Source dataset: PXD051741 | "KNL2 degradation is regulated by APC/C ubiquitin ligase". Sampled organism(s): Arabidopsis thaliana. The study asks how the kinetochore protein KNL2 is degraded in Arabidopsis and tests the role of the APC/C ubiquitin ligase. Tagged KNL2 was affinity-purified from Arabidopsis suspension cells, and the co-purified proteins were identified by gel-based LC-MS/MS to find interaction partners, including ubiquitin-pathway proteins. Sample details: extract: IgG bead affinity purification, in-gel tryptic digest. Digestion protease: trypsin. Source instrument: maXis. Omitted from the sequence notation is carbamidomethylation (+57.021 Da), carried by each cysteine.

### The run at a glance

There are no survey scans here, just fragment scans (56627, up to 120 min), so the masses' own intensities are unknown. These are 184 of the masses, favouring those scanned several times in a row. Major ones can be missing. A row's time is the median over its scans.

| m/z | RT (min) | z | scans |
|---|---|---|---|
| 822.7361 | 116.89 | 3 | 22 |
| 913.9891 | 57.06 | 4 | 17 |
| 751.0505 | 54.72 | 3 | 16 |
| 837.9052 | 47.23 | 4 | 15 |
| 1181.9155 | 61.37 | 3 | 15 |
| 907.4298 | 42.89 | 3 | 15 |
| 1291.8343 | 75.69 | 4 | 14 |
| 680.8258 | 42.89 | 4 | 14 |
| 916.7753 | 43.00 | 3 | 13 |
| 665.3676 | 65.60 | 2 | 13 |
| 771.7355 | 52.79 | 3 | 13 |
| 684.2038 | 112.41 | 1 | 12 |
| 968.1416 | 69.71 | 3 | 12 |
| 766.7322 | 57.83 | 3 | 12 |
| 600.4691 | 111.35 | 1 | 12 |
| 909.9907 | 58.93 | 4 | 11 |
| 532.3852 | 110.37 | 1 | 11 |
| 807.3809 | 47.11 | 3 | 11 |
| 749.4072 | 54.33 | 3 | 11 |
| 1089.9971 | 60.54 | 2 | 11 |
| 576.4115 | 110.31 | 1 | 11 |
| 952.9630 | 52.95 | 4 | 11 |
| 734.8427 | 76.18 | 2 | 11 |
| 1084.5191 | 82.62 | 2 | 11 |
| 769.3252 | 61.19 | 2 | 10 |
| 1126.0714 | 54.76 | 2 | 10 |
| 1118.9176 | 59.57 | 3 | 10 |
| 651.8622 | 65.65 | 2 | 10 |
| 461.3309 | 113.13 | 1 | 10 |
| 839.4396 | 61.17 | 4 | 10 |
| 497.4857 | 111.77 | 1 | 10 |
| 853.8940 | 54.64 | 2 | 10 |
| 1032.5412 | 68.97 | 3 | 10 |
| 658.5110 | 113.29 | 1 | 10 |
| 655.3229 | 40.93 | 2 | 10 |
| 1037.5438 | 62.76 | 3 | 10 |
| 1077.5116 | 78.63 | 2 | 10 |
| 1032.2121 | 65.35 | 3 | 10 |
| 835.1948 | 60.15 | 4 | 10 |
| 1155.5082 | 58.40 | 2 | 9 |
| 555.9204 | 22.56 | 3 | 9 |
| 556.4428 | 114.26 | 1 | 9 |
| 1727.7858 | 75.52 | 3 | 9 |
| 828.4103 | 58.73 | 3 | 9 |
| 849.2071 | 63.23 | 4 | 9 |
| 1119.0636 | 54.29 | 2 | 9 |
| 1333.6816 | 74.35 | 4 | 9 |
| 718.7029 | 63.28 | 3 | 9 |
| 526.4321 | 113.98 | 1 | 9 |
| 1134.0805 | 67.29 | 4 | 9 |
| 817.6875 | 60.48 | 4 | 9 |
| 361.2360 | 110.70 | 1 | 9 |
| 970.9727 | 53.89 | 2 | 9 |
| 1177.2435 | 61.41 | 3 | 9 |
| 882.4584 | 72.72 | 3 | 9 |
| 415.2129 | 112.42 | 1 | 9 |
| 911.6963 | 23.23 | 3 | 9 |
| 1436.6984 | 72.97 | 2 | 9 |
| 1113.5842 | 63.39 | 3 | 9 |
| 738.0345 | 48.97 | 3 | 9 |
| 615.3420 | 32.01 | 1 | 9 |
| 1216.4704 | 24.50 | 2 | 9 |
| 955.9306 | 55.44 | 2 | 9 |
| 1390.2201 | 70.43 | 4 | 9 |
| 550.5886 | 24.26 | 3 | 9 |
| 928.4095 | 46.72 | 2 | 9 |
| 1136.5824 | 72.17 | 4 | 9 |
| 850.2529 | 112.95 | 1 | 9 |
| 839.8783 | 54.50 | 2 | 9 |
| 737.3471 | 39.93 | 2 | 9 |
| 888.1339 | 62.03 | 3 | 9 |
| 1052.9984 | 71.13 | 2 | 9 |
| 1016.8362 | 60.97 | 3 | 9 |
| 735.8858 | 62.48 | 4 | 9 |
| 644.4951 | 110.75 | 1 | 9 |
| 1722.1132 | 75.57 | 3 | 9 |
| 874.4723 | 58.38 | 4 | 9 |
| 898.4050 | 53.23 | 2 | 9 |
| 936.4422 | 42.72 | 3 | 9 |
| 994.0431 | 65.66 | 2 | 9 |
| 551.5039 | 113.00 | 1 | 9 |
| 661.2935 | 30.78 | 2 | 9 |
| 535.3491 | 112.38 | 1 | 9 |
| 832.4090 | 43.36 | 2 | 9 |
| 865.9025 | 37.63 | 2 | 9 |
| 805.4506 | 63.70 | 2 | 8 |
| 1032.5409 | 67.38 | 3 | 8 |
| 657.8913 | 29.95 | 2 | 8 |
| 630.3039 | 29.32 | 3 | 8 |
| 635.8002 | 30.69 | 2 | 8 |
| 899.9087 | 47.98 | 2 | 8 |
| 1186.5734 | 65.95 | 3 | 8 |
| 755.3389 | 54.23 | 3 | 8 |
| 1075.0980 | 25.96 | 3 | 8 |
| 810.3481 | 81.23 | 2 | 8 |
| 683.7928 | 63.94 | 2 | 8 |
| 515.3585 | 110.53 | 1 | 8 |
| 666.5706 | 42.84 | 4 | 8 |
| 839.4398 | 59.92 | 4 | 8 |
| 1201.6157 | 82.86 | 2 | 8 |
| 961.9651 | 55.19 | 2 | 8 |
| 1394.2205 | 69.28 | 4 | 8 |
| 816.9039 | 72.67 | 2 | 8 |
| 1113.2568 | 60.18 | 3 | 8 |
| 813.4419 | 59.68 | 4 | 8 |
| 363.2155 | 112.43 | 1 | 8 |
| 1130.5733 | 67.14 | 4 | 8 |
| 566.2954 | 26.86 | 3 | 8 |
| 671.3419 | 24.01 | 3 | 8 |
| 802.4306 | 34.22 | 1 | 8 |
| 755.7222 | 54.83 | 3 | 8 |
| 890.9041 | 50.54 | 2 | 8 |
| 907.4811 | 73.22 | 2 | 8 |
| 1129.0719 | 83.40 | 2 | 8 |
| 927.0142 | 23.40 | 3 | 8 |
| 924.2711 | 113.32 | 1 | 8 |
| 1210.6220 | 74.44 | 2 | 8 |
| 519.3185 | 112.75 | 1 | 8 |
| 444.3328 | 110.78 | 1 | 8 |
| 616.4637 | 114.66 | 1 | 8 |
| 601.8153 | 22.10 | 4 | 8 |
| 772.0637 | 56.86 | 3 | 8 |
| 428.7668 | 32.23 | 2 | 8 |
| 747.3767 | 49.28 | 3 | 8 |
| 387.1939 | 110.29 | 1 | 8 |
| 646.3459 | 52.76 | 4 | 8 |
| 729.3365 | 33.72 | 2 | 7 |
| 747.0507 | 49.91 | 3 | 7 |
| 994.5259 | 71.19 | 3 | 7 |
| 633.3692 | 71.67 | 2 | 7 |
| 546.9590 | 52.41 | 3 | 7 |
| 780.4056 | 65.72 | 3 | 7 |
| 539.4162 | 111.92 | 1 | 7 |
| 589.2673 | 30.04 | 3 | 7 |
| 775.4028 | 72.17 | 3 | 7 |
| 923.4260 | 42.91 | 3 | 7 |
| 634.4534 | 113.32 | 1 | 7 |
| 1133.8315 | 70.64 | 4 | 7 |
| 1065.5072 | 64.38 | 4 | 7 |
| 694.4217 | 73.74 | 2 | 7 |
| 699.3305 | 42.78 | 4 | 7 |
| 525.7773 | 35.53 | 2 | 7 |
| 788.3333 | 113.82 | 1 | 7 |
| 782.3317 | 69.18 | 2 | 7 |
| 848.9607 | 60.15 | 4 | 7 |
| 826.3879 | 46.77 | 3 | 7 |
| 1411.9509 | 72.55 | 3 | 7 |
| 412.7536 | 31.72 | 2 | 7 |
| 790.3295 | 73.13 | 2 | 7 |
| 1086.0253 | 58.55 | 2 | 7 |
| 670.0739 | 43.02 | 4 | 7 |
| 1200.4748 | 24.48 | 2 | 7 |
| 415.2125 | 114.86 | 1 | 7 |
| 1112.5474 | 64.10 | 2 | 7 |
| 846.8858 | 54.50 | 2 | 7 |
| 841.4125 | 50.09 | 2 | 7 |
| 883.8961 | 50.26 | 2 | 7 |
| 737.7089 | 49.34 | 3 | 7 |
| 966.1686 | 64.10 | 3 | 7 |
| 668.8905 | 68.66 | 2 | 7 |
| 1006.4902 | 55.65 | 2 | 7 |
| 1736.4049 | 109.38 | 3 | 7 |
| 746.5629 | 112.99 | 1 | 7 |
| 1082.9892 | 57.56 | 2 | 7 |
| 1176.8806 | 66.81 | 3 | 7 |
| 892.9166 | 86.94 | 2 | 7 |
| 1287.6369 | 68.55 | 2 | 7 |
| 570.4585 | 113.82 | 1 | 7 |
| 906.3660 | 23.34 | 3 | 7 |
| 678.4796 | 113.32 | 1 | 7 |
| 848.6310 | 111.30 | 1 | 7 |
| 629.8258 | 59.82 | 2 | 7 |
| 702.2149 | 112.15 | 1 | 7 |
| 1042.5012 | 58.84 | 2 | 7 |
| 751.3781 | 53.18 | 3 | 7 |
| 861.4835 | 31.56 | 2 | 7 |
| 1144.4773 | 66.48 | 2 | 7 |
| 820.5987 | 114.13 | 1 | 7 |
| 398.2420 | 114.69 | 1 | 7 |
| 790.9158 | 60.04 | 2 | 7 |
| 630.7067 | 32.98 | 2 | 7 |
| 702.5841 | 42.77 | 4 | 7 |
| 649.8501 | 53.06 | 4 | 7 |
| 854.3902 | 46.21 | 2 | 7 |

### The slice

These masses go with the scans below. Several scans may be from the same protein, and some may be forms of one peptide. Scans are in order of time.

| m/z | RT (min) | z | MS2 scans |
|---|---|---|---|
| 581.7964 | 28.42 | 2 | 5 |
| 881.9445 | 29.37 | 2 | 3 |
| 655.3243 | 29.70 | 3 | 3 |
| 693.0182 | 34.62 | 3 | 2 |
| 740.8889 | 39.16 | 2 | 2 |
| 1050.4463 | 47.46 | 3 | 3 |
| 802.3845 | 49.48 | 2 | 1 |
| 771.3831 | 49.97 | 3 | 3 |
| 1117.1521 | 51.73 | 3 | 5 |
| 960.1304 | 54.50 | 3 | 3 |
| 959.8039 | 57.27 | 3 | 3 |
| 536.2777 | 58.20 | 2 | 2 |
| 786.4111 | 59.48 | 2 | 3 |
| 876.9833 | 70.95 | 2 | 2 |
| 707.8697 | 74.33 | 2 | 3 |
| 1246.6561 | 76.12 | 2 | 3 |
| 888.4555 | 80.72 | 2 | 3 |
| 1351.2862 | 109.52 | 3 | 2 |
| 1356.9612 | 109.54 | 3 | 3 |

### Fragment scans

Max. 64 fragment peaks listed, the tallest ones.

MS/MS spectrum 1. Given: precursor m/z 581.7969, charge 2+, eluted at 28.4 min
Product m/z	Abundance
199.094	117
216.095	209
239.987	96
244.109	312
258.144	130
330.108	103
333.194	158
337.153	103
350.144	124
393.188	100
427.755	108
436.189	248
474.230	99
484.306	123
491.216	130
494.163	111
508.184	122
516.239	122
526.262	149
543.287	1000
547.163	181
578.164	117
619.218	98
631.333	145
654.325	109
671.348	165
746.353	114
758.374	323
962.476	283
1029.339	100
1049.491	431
Likeliest peptide: LSGFSQPPSSR, probability 99%
From: DEAD-box ATP-dependent RNA helicase 3, chloroplastic (RH3, Q8L7S8)
Annotated peaks:
m/z 216.095: SQ internal
m/z 258.144: b3
m/z 474.230: b5-18
m/z 516.239: y10-18^2
m/z 526.262: y5-17
m/z 543.287: y5
m/z 654.325: y6-17
m/z 671.348: y6
m/z 758.374: y7
m/z 962.476: y9
m/z 1049.491: y10

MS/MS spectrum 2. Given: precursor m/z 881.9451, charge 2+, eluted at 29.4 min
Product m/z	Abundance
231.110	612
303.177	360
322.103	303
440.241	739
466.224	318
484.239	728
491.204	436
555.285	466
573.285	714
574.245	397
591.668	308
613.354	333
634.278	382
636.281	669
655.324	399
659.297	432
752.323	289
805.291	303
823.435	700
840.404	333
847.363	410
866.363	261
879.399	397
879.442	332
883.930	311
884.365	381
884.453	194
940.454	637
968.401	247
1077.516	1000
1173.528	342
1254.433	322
Likeliest peptide: SIATEALHGDISQHQR, probability 85%
From: DEAD-box ATP-dependent RNA helicase 3, chloroplastic (RH3, Q8L7S8)
Annotated peaks:
m/z 303.177: y2
m/z 440.241: y3
m/z 484.239: b5-18
m/z 555.285: b6-18
m/z 573.285: b6
m/z 655.324: y5
m/z 823.435: b8
m/z 940.454: y8
m/z 1077.516: y9

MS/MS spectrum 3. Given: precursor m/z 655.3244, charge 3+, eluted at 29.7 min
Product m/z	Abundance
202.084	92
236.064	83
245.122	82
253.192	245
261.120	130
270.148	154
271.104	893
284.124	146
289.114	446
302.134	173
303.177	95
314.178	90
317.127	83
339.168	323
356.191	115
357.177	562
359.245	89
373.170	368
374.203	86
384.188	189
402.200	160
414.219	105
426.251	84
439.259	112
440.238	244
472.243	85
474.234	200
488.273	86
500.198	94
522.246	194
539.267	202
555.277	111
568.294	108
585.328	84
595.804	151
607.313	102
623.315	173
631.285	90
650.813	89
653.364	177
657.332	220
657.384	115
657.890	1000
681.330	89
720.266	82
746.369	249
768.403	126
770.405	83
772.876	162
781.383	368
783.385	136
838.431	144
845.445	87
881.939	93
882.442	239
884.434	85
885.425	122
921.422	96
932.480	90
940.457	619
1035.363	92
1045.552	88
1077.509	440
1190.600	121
Compared with scan 2, this peptide measures about 201.08 Da heavier. Shared peaks include that scan's y2, y3, y8 and y9.
Likeliest peptide: SNSIATEALHGDISQHQR, probability 99%
From: DEAD-box ATP-dependent RNA helicase 3, chloroplastic (RH3, Q8L7S8)
Annotated peaks:
m/z 202.084: b2
m/z 261.120: a3
m/z 271.104: b3-18
m/z 284.124: ATE-18 internal
m/z 289.114: b3
m/z 302.134: ATE internal
m/z 303.177: y2
m/z 373.170: ATEA internal
m/z 374.203: a4
m/z 384.188: b4-18
m/z 402.200: b4
m/z 440.238: y3
m/z 539.267: y9^2
m/z 568.294: y4
m/z 595.804: y10^2
m/z 746.369: y13^2
m/z 768.403: y6
m/z 772.876: y14-18^2
m/z 838.431: y15^2
m/z 881.939: y16^2
m/z 940.457: y8
m/z 1077.509: y9
m/z 1190.600: y10

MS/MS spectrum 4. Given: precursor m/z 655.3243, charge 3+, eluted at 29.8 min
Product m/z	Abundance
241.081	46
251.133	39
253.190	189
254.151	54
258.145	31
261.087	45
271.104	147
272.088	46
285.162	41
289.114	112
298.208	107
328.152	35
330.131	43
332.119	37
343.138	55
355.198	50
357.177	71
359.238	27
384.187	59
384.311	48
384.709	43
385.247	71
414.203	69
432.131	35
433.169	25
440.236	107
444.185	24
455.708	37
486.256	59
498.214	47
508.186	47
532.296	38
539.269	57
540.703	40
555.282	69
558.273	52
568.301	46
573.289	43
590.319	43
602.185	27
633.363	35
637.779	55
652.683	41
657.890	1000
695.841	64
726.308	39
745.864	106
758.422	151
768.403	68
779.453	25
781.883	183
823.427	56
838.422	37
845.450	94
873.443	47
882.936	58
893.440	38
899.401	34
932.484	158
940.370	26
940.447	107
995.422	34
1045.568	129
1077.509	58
The same precursor as scan 3 and at about the same time. The peaks in common include scan 3's b3, y3, y4, y6, y8, y9, y9^2 and y15^2.
Likeliest peptide: SNSIATEALHGDISQHQR, probability 90%
From: DEAD-box ATP-dependent RNA helicase 3, chloroplastic (RH3, Q8L7S8)
Annotated peaks:
m/z 271.104: b3-18
m/z 272.088: b3-17
m/z 289.114: b3
m/z 384.187: b4-18
m/z 384.709: y6^2
m/z 440.236: y3
m/z 539.269: y9^2
m/z 568.301: y4
m/z 695.841: y12^2
m/z 768.403: y6
m/z 781.883: y14^2
m/z 838.422: y15^2
m/z 873.443: y16-17^2
m/z 940.447: y8
m/z 1077.509: y9

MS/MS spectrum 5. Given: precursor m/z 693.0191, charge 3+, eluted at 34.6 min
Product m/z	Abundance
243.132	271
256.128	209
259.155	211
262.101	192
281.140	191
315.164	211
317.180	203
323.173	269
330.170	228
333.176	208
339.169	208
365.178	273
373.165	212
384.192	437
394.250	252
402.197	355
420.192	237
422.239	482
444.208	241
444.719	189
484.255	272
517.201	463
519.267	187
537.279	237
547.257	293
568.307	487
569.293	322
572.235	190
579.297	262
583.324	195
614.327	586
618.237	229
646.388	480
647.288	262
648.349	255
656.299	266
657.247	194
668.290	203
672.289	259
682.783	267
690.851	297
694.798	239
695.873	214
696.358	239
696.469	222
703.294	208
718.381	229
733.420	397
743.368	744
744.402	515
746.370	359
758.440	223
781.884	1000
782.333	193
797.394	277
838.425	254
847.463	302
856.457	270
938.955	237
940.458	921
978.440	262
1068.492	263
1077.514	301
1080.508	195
Relative to scan 3, this peptide measures about 113.08 Da heavier. The peaks in common include that scan's y8, y9, y13^2 and y15^2. Shifted by that mass: scan 3's b2 to 315.164 (b3 here), b3 to 402.197 (b4 here).
Likeliest peptide: LSNSIATEALHGDISQHQR, probability 85%
From: DEAD-box ATP-dependent RNA helicase 3, chloroplastic (RH3, Q8L7S8)
Annotated peaks:
m/z 315.164: b3
m/z 384.192: b4-18
m/z 402.197: b4
m/z 444.208: DISQ internal
m/z 568.307: b6-18
m/z 569.293: b11^2
m/z 746.370: y13^2
m/z 781.884: y14^2
m/z 838.425: y15^2
m/z 938.955: y17^2
m/z 940.458: y8
m/z 1077.514: y9

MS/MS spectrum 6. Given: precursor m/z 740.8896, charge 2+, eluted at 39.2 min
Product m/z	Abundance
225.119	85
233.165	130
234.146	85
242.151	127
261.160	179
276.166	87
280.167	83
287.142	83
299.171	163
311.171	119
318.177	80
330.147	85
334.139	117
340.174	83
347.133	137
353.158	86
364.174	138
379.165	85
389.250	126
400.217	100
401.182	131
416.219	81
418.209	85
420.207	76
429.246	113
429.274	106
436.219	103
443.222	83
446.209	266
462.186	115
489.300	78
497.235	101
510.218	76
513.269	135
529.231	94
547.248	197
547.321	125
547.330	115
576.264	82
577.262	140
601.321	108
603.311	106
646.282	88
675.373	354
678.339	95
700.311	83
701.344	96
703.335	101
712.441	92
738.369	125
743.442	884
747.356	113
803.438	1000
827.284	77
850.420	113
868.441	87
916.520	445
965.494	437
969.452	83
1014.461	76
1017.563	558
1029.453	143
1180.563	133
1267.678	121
Likeliest peptide: GGVSYTIQQSALTR, probability 99%
From: DEAD-box ATP-dependent RNA helicase 3, chloroplastic (RH3, Q8L7S8)
Annotated peaks:
m/z 276.166: y2
m/z 389.250: y3
m/z 400.217: QSAL internal
m/z 446.209: b5-18
m/z 547.248: b6-18
m/z 547.321: y5
m/z 675.373: y6
m/z 678.339: b7
m/z 803.438: y7
m/z 916.520: y8
m/z 1017.563: y9
m/z 1267.678: y11

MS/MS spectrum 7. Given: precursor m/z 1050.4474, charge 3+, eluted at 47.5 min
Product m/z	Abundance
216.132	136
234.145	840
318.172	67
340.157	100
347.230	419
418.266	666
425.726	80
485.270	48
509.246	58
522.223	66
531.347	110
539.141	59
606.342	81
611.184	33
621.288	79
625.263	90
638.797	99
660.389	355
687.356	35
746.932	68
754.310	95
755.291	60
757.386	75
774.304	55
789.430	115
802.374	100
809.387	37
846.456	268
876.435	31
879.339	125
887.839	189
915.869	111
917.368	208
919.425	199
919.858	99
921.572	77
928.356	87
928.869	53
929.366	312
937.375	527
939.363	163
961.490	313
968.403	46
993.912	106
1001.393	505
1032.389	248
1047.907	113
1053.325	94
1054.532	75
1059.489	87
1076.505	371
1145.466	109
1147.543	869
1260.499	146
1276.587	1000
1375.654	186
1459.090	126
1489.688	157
Likeliest peptide: GLSDHDEYDLDGDNNNVEADDGEELAISK, probability 99%
From: DEAD-box ATP-dependent RNA helicase 3, chloroplastic (RH3, Q8L7S8)
Annotated peaks:
m/z 216.132: y2-18
m/z 234.145: y2
m/z 347.230: y3
m/z 418.266: y4
m/z 531.347: y5
m/z 625.263: b6
m/z 638.797: y12^2
m/z 660.389: y6
m/z 754.310: b7
m/z 789.430: y7
m/z 802.374: y15^2
m/z 846.456: y8
m/z 879.339: b16-17^2
m/z 887.839: b16^2
m/z 917.368: b8
m/z 928.356: b17-18^2
m/z 928.869: b17-17^2
m/z 937.375: b17^2
m/z 961.490: y9
m/z 993.912: y19-18^2
m/z 1032.389: b9
m/z 1059.489: y20^2
m/z 1076.505: y10
m/z 1145.466: b10
m/z 1147.543: y11
m/z 1260.499: b11
m/z 1276.587: y12
m/z 1375.654: y13
m/z 1489.688: y14

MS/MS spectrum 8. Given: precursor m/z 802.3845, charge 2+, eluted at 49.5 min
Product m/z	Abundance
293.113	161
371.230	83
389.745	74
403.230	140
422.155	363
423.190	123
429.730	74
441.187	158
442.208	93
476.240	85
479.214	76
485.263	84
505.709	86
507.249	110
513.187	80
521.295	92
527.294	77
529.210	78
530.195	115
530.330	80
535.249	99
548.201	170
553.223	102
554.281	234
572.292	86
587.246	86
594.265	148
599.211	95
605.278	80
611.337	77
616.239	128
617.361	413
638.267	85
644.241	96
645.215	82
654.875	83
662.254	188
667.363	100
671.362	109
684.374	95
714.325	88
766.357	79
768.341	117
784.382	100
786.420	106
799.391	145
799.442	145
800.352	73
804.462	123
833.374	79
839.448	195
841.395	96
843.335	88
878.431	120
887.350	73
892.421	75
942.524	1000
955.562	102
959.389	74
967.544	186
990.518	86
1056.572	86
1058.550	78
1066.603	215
Likeliest peptide: LGDM[+15.9949]DNPEVSELLR, probability 90%
From: Conserved oligomeric Golgi complex subunit 6 (AXX17_At1g32370, A0A178WML0)
Annotated peaks:
m/z 530.195: b5-18
m/z 530.330: y4
m/z 548.201: b5
m/z 617.361: y5
m/z 644.241: b6-18
m/z 645.215: b6-17
m/z 662.254: b6
m/z 942.524: y8
m/z 1056.572: y9

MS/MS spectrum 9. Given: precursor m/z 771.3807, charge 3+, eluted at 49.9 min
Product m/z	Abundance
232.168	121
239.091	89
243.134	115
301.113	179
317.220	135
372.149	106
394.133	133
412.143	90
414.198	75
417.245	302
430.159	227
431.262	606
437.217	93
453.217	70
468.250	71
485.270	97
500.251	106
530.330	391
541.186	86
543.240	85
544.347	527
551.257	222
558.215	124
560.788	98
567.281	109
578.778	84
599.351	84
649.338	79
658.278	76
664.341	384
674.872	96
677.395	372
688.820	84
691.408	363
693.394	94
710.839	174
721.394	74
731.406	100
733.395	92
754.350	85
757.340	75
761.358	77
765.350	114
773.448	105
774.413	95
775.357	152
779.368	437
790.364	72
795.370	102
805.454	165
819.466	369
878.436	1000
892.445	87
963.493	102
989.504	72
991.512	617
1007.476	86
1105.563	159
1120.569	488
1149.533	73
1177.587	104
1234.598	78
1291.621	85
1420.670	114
Likeliest peptide: GPVTGLDFHPNGELLASIDTTGT, probability 65%
From: Protein ENHANCER OF LHP1 1 (EOL1, F4JF14), if the peptide is right
Annotated peaks:
m/z 301.113: NGE internal
m/z 754.350: y15-18^2
m/z 765.350: y8
m/z 878.436: y9
m/z 991.512: y10
m/z 1120.569: y11
m/z 1177.587: y12
m/z 1291.621: y13

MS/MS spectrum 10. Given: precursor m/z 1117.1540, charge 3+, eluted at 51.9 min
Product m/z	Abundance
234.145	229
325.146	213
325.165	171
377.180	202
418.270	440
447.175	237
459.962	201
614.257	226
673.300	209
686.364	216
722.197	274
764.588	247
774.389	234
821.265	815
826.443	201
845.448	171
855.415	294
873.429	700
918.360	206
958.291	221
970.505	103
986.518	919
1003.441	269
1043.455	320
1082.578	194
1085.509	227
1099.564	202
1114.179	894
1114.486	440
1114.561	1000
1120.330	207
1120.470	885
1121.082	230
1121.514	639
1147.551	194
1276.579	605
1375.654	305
Relative to scan 7, this peptide measures about 200.12 Da heavier. Recurring here: scan 7's y2, y4, y11, y12 and y13.
Likeliest peptide: SLGLSDHDEYDLDGDNNNVEADDGEELAISK, probability 60%
From: DEAD-box ATP-dependent RNA helicase 3, chloroplastic (RH3, Q8L7S8), if the peptide is right
Annotated peaks:
m/z 234.145: y2
m/z 418.270: y4
m/z 673.300: b12^2
m/z 1147.551: y11
m/z 1276.579: y12
m/z 1375.654: y13

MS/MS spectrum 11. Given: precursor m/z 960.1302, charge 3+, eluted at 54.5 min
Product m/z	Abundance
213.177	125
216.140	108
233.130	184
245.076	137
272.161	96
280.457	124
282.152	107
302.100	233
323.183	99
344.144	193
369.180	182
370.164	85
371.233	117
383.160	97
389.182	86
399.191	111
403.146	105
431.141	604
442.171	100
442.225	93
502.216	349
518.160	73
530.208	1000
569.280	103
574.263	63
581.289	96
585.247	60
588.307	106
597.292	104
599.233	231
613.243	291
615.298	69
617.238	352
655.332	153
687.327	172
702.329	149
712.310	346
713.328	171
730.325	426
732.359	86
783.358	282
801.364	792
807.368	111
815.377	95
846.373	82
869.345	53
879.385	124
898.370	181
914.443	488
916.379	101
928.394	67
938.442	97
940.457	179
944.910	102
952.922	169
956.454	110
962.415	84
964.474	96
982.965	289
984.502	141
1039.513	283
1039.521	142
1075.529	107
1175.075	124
Likeliest peptide: DADEVSLALSN[+0.9840]SIATEALHGDISQHQR, probability 70%
From: DEAD-box ATP-dependent RNA helicase 3, chloroplastic (RH3, Q8L7S8), if the peptide is right
Annotated peaks:
m/z 245.076: DE internal
m/z 272.161: SLA internal
m/z 302.100: b3
m/z 344.144: DEV internal
m/z 403.146: a4
m/z 431.141: b4
m/z 442.225: y7^2
m/z 502.216: a5
m/z 530.208: b5
m/z 599.233: b6-18
m/z 617.238: b6
m/z 655.332: y5
m/z 687.327: y12-17^2
m/z 702.329: a7
m/z 712.310: b7-18
m/z 730.325: b7
m/z 783.358: b8-18
m/z 801.364: b8
m/z 914.443: b9
m/z 940.457: y8
m/z 982.965: y18^2
m/z 1039.513: y19^2
m/z 1175.075: y22^2

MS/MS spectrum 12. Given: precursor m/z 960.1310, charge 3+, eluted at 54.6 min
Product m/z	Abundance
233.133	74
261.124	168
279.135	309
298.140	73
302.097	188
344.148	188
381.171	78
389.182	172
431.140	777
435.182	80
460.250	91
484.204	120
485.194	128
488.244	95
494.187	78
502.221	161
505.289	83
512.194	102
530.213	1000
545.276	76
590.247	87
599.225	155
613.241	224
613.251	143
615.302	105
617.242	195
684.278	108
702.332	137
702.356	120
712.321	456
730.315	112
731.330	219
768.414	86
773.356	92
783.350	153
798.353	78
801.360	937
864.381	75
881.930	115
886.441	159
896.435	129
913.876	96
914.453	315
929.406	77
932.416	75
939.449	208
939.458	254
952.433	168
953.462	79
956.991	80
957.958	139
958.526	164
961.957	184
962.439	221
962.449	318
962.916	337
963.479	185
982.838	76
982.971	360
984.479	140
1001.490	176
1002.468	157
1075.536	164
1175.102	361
Likeliest peptide: DADEVSLALSN[+0.9840]SIATEALHGDISQHQR, probability 80%
From: DEAD-box ATP-dependent RNA helicase 3, chloroplastic (RH3, Q8L7S8), if the peptide is right
Annotated peaks:
m/z 302.097: b3
m/z 344.148: DEV internal
m/z 431.140: b4
m/z 512.194: b5-18
m/z 530.213: b5
m/z 599.225: b6-18
m/z 617.242: b6
m/z 702.332: a7
m/z 712.321: b7-18
m/z 730.315: b7
m/z 768.414: y6
m/z 783.350: b8-18
m/z 801.360: b8
m/z 881.930: y16^2
m/z 896.435: b9-18
m/z 914.453: b9
m/z 939.458: y17^2
m/z 982.971: y18^2
m/z 1001.490: b10
m/z 1175.102: y22^2

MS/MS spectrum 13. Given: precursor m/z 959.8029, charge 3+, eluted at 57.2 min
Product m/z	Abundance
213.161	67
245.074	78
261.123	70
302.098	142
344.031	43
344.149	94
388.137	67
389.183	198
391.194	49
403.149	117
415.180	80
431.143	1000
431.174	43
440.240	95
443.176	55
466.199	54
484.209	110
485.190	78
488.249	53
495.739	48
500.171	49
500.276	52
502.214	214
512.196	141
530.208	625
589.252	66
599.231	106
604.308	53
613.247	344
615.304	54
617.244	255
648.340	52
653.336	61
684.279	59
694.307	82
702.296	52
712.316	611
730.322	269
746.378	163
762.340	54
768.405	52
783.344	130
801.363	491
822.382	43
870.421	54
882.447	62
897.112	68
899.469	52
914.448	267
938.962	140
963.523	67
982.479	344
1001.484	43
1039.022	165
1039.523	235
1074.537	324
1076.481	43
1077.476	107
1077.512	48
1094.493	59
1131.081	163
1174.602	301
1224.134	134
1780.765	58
Against scan 5, this peptide measures about 800.35 Da heavier. Recurring here: scan 5's y9, y13^2 and y17^2.
Likeliest peptide: DADEVSLALSNSIATEALHGDISQHQR, probability 90%
From: DEAD-box ATP-dependent RNA helicase 3, chloroplastic (RH3, Q8L7S8)
Annotated peaks:
m/z 302.098: b3
m/z 415.180: ADEV internal
m/z 431.143: b4
m/z 431.174: DEVS internal
m/z 440.240: y3
m/z 502.214: a5
m/z 512.196: b5-18
m/z 530.208: b5
m/z 599.231: b6-18
m/z 617.244: b6
m/z 712.316: b7-18
m/z 730.322: b7
m/z 746.378: y13^2
m/z 768.405: y6
m/z 783.344: b8-18
m/z 801.363: b8
m/z 914.448: b9
m/z 938.962: y17^2
m/z 982.479: y18^2
m/z 1001.484: b10
m/z 1039.022: y19^2
m/z 1039.523: y19^2+i
m/z 1074.537: y20^2
m/z 1077.512: y9
m/z 1131.081: y21^2
m/z 1174.602: y22^2
m/z 1224.134: y23^2

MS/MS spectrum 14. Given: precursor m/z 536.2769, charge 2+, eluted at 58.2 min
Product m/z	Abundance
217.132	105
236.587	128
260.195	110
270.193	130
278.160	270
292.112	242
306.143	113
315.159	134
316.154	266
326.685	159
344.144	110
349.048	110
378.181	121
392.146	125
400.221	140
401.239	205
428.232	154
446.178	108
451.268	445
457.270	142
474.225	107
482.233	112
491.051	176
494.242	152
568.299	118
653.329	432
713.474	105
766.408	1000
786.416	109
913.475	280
Likeliest peptide: TGFLSDLYR, probability 99%
From: DEAD-box ATP-dependent RNA helicase 3, chloroplastic (RH3, Q8L7S8)
Annotated peaks:
m/z 306.143: b3
m/z 451.268: y3
m/z 653.329: y5
m/z 766.408: y6
m/z 913.475: y7

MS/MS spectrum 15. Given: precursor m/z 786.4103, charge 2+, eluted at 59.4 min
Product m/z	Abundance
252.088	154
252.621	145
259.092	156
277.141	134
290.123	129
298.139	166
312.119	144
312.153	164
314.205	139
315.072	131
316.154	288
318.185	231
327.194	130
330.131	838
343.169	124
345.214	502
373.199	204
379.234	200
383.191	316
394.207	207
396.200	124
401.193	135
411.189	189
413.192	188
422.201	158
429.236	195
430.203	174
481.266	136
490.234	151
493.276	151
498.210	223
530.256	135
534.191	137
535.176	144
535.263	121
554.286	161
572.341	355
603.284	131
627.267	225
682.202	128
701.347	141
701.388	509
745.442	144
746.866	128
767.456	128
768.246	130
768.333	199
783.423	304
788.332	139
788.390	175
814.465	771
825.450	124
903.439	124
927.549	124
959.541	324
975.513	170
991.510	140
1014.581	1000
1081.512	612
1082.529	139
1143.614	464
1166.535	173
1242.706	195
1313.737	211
Likeliest peptide: EEAVESILENLPTK, probability 99%
From: DEAD-box ATP-dependent RNA helicase 3, chloroplastic (RH3, Q8L7S8)
Annotated peaks:
m/z 259.092: b2
m/z 312.119: b3-18
m/z 330.131: b3
m/z 345.214: y3
m/z 411.189: b4-18
m/z 429.236: VESI internal
m/z 572.341: y5
m/z 627.267: b6-18
m/z 701.388: y6
m/z 814.465: y7
m/z 927.549: y8
m/z 1014.581: y9
m/z 1143.614: y10
m/z 1242.706: y11
m/z 1313.737: y12

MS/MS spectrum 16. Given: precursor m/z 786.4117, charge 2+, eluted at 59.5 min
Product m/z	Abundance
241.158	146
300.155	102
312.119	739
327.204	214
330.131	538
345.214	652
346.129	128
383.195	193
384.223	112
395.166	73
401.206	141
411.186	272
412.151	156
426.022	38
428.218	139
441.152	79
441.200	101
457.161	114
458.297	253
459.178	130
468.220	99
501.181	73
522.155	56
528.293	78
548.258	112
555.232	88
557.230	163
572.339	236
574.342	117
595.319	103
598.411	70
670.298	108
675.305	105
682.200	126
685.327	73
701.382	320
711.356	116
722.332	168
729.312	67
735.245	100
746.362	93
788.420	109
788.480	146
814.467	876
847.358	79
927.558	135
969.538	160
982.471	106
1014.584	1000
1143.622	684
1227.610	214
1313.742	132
The same precursor as scan 15 and at about the same time. The peaks in common include scan 15's y3, y5, y6, y7, y8, y9, y10 and y12.
Likeliest peptide: EEAVESILENLPTK, probability 99%
From: DEAD-box ATP-dependent RNA helicase 3, chloroplastic (RH3, Q8L7S8)
Annotated peaks:
m/z 300.155: EAV internal
m/z 312.119: b3-18
m/z 327.204: y3-18
m/z 330.131: b3
m/z 345.214: y3
m/z 411.186: b4-18
m/z 458.297: y4
m/z 572.339: y5
m/z 701.382: y6
m/z 814.467: y7
m/z 927.558: y8
m/z 982.471: b9-18
m/z 1014.584: y9
m/z 1143.622: y10
m/z 1227.610: b11
m/z 1313.742: y12

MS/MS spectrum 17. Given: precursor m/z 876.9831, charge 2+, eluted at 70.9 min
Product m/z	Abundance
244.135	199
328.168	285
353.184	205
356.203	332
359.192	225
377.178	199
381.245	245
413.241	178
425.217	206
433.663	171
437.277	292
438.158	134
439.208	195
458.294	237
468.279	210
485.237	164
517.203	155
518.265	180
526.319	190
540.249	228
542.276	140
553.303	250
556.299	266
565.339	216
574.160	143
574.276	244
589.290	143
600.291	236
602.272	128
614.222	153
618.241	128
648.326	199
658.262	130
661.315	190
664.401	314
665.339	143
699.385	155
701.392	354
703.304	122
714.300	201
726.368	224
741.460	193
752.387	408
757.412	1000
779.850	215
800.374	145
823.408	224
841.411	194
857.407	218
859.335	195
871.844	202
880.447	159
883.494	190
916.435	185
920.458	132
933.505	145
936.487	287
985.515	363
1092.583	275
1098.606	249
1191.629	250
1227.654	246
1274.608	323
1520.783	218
Likeliest peptide: AVILEELDLGPDDLLK, probability 90%
From: CRS2-associated factor 2, chloroplastic (At1g23400, Q9LDA9)
Annotated peaks:
m/z 526.319: b5
m/z 757.412: y7
m/z 883.494: b8
m/z 985.515: y9
m/z 1098.606: y10
m/z 1227.654: y11

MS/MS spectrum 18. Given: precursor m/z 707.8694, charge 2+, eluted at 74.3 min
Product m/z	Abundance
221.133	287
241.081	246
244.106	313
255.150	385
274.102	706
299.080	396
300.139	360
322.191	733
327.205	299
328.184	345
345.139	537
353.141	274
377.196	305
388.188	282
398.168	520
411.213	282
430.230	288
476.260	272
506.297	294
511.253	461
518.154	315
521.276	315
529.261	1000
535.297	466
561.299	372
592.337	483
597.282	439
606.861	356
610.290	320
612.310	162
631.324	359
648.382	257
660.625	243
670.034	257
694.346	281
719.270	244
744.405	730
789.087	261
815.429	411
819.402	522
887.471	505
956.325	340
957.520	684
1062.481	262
Likeliest peptide: GTDALAAALAHLSGF, probability 99%
From: DEAD-box ATP-dependent RNA helicase 3, chloroplastic (RH3, Q8L7S8)
Annotated peaks:
m/z 274.102: b3
m/z 327.205: ALAA internal
m/z 345.139: b4
m/z 511.253: b6-18
m/z 529.261: b6
m/z 631.324: y6
m/z 744.405: y7
m/z 815.429: y8
m/z 957.520: y10

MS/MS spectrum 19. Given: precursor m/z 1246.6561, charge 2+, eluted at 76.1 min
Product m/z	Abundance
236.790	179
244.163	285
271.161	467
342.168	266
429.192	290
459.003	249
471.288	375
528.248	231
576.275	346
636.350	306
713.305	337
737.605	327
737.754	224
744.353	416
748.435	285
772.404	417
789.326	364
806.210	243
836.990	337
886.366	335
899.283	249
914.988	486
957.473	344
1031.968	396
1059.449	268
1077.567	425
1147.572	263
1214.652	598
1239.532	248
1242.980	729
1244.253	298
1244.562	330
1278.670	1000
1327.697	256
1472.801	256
Likeliest peptide: AFFGLVLGSEGSLPEFEQIQVPK, probability 60%
From: Conserved oligomeric Golgi complex subunit 6 (AXX17_At1g32370, A0A178WML0), if the peptide is right
Annotated peaks:
m/z 244.163: y2
m/z 471.288: y4
m/z 744.353: PEFEQI internal
m/z 748.435: b7
m/z 1147.572: b12-18
m/z 1214.652: y10
m/z 1278.670: b13
m/z 1327.697: y11

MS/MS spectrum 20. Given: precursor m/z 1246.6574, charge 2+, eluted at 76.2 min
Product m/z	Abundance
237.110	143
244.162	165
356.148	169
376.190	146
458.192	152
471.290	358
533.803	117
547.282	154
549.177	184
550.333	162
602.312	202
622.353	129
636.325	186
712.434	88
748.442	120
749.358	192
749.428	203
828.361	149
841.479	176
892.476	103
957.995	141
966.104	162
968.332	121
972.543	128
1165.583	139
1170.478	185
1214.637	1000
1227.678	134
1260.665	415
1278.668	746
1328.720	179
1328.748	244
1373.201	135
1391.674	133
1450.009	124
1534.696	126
Likeliest peptide: AFFGLVLGSEGSLPEFEQIQVPK, probability 90%
From: Conserved oligomeric Golgi complex subunit 6 (AXX17_At1g32370, A0A178WML0)
Annotated peaks:
m/z 244.162: y2
m/z 471.290: y4
m/z 712.434: y6
m/z 748.442: b7
m/z 841.479: y7
m/z 1165.583: b12
m/z 1214.637: y10
m/z 1260.665: b13-18
m/z 1278.668: b13

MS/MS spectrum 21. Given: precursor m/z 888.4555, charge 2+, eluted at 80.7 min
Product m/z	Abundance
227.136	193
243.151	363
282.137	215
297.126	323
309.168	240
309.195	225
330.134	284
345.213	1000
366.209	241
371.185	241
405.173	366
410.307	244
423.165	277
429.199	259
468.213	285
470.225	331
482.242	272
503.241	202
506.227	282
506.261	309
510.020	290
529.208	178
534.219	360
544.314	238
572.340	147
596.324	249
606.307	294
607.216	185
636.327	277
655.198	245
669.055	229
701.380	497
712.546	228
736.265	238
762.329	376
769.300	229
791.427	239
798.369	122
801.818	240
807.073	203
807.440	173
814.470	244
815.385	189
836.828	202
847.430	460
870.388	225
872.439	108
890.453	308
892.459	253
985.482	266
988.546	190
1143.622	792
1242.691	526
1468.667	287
Relative to scan 16, the neutral mass is about 204.09 Da heavier. Recurring here: that scan's y3, y5, y6, y7 and y10. Shifted by that mass: scan 16's b3 to 534.219 (b5 here).
Likeliest peptide: GFEEAVESILENLPTK, probability 90%
From: DEAD-box ATP-dependent RNA helicase 3, chloroplastic (RH3, Q8L7S8)
Annotated peaks:
m/z 345.213: y3
m/z 429.199: EEAV internal
m/z 506.227: a5
m/z 534.219: b5
m/z 572.340: y5
m/z 701.380: y6
m/z 762.329: b7
m/z 814.470: y7
m/z 1143.622: y10
m/z 1242.691: y11

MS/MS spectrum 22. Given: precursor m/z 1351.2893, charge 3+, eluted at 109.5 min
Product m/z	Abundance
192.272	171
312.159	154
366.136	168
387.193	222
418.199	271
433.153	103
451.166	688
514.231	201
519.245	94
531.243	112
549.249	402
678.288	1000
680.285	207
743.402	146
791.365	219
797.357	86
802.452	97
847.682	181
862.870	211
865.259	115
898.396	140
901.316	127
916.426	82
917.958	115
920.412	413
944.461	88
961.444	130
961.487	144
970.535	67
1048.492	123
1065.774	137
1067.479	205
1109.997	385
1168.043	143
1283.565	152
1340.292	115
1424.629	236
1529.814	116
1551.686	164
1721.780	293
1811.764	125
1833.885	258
Likeliest peptide: VIDLDEEFSANWMAVIFFISGNEGNWFEIEMNER, probability 90%
From: Desmoglein-1 (DSG1, Q02413, Homo sapiens), a common contaminant
Annotated peaks:
m/z 418.199: y3
m/z 519.245: FEIE internal
m/z 531.243: y4-18
m/z 549.249: y4
m/z 678.288: y5
m/z 791.365: y6
m/z 862.870: y14^2
m/z 920.412: y7
m/z 961.444: b8
m/z 1048.492: b9
m/z 1067.479: y8
m/z 1109.997: y18^2
m/z 1424.629: y11
m/z 1811.764: y15
m/z 1833.885: b16

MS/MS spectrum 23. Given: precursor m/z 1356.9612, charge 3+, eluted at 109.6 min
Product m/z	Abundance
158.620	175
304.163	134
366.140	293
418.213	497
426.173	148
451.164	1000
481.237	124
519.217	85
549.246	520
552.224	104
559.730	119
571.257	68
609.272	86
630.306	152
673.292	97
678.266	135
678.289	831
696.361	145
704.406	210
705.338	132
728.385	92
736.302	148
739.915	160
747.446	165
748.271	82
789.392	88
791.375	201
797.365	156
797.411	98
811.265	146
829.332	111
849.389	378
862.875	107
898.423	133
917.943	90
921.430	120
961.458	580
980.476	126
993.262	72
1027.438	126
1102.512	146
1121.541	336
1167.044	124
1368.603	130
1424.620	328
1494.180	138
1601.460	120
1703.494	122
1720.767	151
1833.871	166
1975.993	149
Likeliest peptide: VIDLDEEFSANWM[+15.9949]AVIFFISGNEGNWFEIEMNER isolated at M+1, probability 55%
From: Desmoglein-1 (DSG1, Q02413, Homo sapiens), a common contaminant, if the peptide is right
Annotated peaks:
m/z 304.163: y2
m/z 418.213: y3
m/z 549.246: y4
m/z 678.289: y5
m/z 791.375: y6
m/z 862.875: y14^2
m/z 961.458: b8
m/z 1424.620: y11

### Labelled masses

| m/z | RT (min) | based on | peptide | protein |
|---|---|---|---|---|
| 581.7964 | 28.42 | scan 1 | LSGFSQPPSSR | RH3 |
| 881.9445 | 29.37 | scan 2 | SIATEALHGDISQHQR | RH3 |
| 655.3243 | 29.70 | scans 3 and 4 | SNSIATEALHGDISQHQR | RH3 |
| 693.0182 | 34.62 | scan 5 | LSNSIATEALHGDISQHQR | RH3 |
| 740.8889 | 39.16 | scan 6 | GGVSYTIQQSALTR | RH3 |
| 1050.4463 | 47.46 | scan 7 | GLSDHDEYDLDGDNNNVEADDGEELAISK | RH3 |
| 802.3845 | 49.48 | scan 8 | LGDM[+15.9949]DNPEVSELLR | Conserved oligomeric Golgi complex subunit 6 (A0A178WML0) |
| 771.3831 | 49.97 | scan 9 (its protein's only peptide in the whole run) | GPVTGLDFHPNGELLASIDTTGT (uncertain) | EOL1, if the peptide is right (rests on one peptide) |
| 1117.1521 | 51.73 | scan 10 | SLGLSDHDEYDLDGDNNNVEADDGEELAISK (uncertain) | RH3, if the peptide is right |
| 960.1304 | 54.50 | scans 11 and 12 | DADEVSLALSN[+0.9840]SIATEALHGDISQHQR (uncertain) | RH3, if the peptide is right |
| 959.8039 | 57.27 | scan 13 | DADEVSLALSNSIATEALHGDISQHQR | RH3 |
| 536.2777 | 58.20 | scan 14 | TGFLSDLYR | RH3 |
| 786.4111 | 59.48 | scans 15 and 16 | EEAVESILENLPTK | RH3 |
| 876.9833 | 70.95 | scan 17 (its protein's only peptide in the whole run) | AVILEELDLGPDDLLK | At1g23400 (rests on one peptide) |
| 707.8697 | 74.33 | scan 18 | GTDALAAALAHLSGF | RH3 |
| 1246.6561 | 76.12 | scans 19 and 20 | AFFGLVLGSEGSLPEFEQIQVPK | Conserved oligomeric Golgi complex subunit 6 (A0A178WML0) |
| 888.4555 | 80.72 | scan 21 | GFEEAVESILENLPTK | RH3 |
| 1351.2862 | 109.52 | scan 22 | VIDLDEEFSANWMAVIFFISGNEGNWFEIEMNER | DSG1 of Homo sapiens, a contaminant |
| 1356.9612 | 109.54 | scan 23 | VIDLDEEFSANWM[+15.9949]AVIFFISGNEGNWFEIEMNER isolated at M+1 (uncertain) | DSG1 of Homo sapiens, a contaminant, if the peptide is right |

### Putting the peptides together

- Scans 1, 2, 3, 4, 5, 6, 7, 13, 14, 15, 16, 18 and 21: 11 peptides of DEAD-box ATP-dependent RNA helicase 3, chloroplastic (RH3, Q8L7S8). These scans cover residues 78-106, 214-227, 268-283, 363-389, 519-540 and 571-579 of its 748 residues. Scans 10, 11 and 12 may belong here too.
- Scans 8 and 20: 2 peptides of Conserved oligomeric Golgi complex subunit 6 (AXX17_At1g32370, A0A178WML0). These scans cover residues 209-222 and 607-629 of its 680 residues. Scan 19 may belong here too.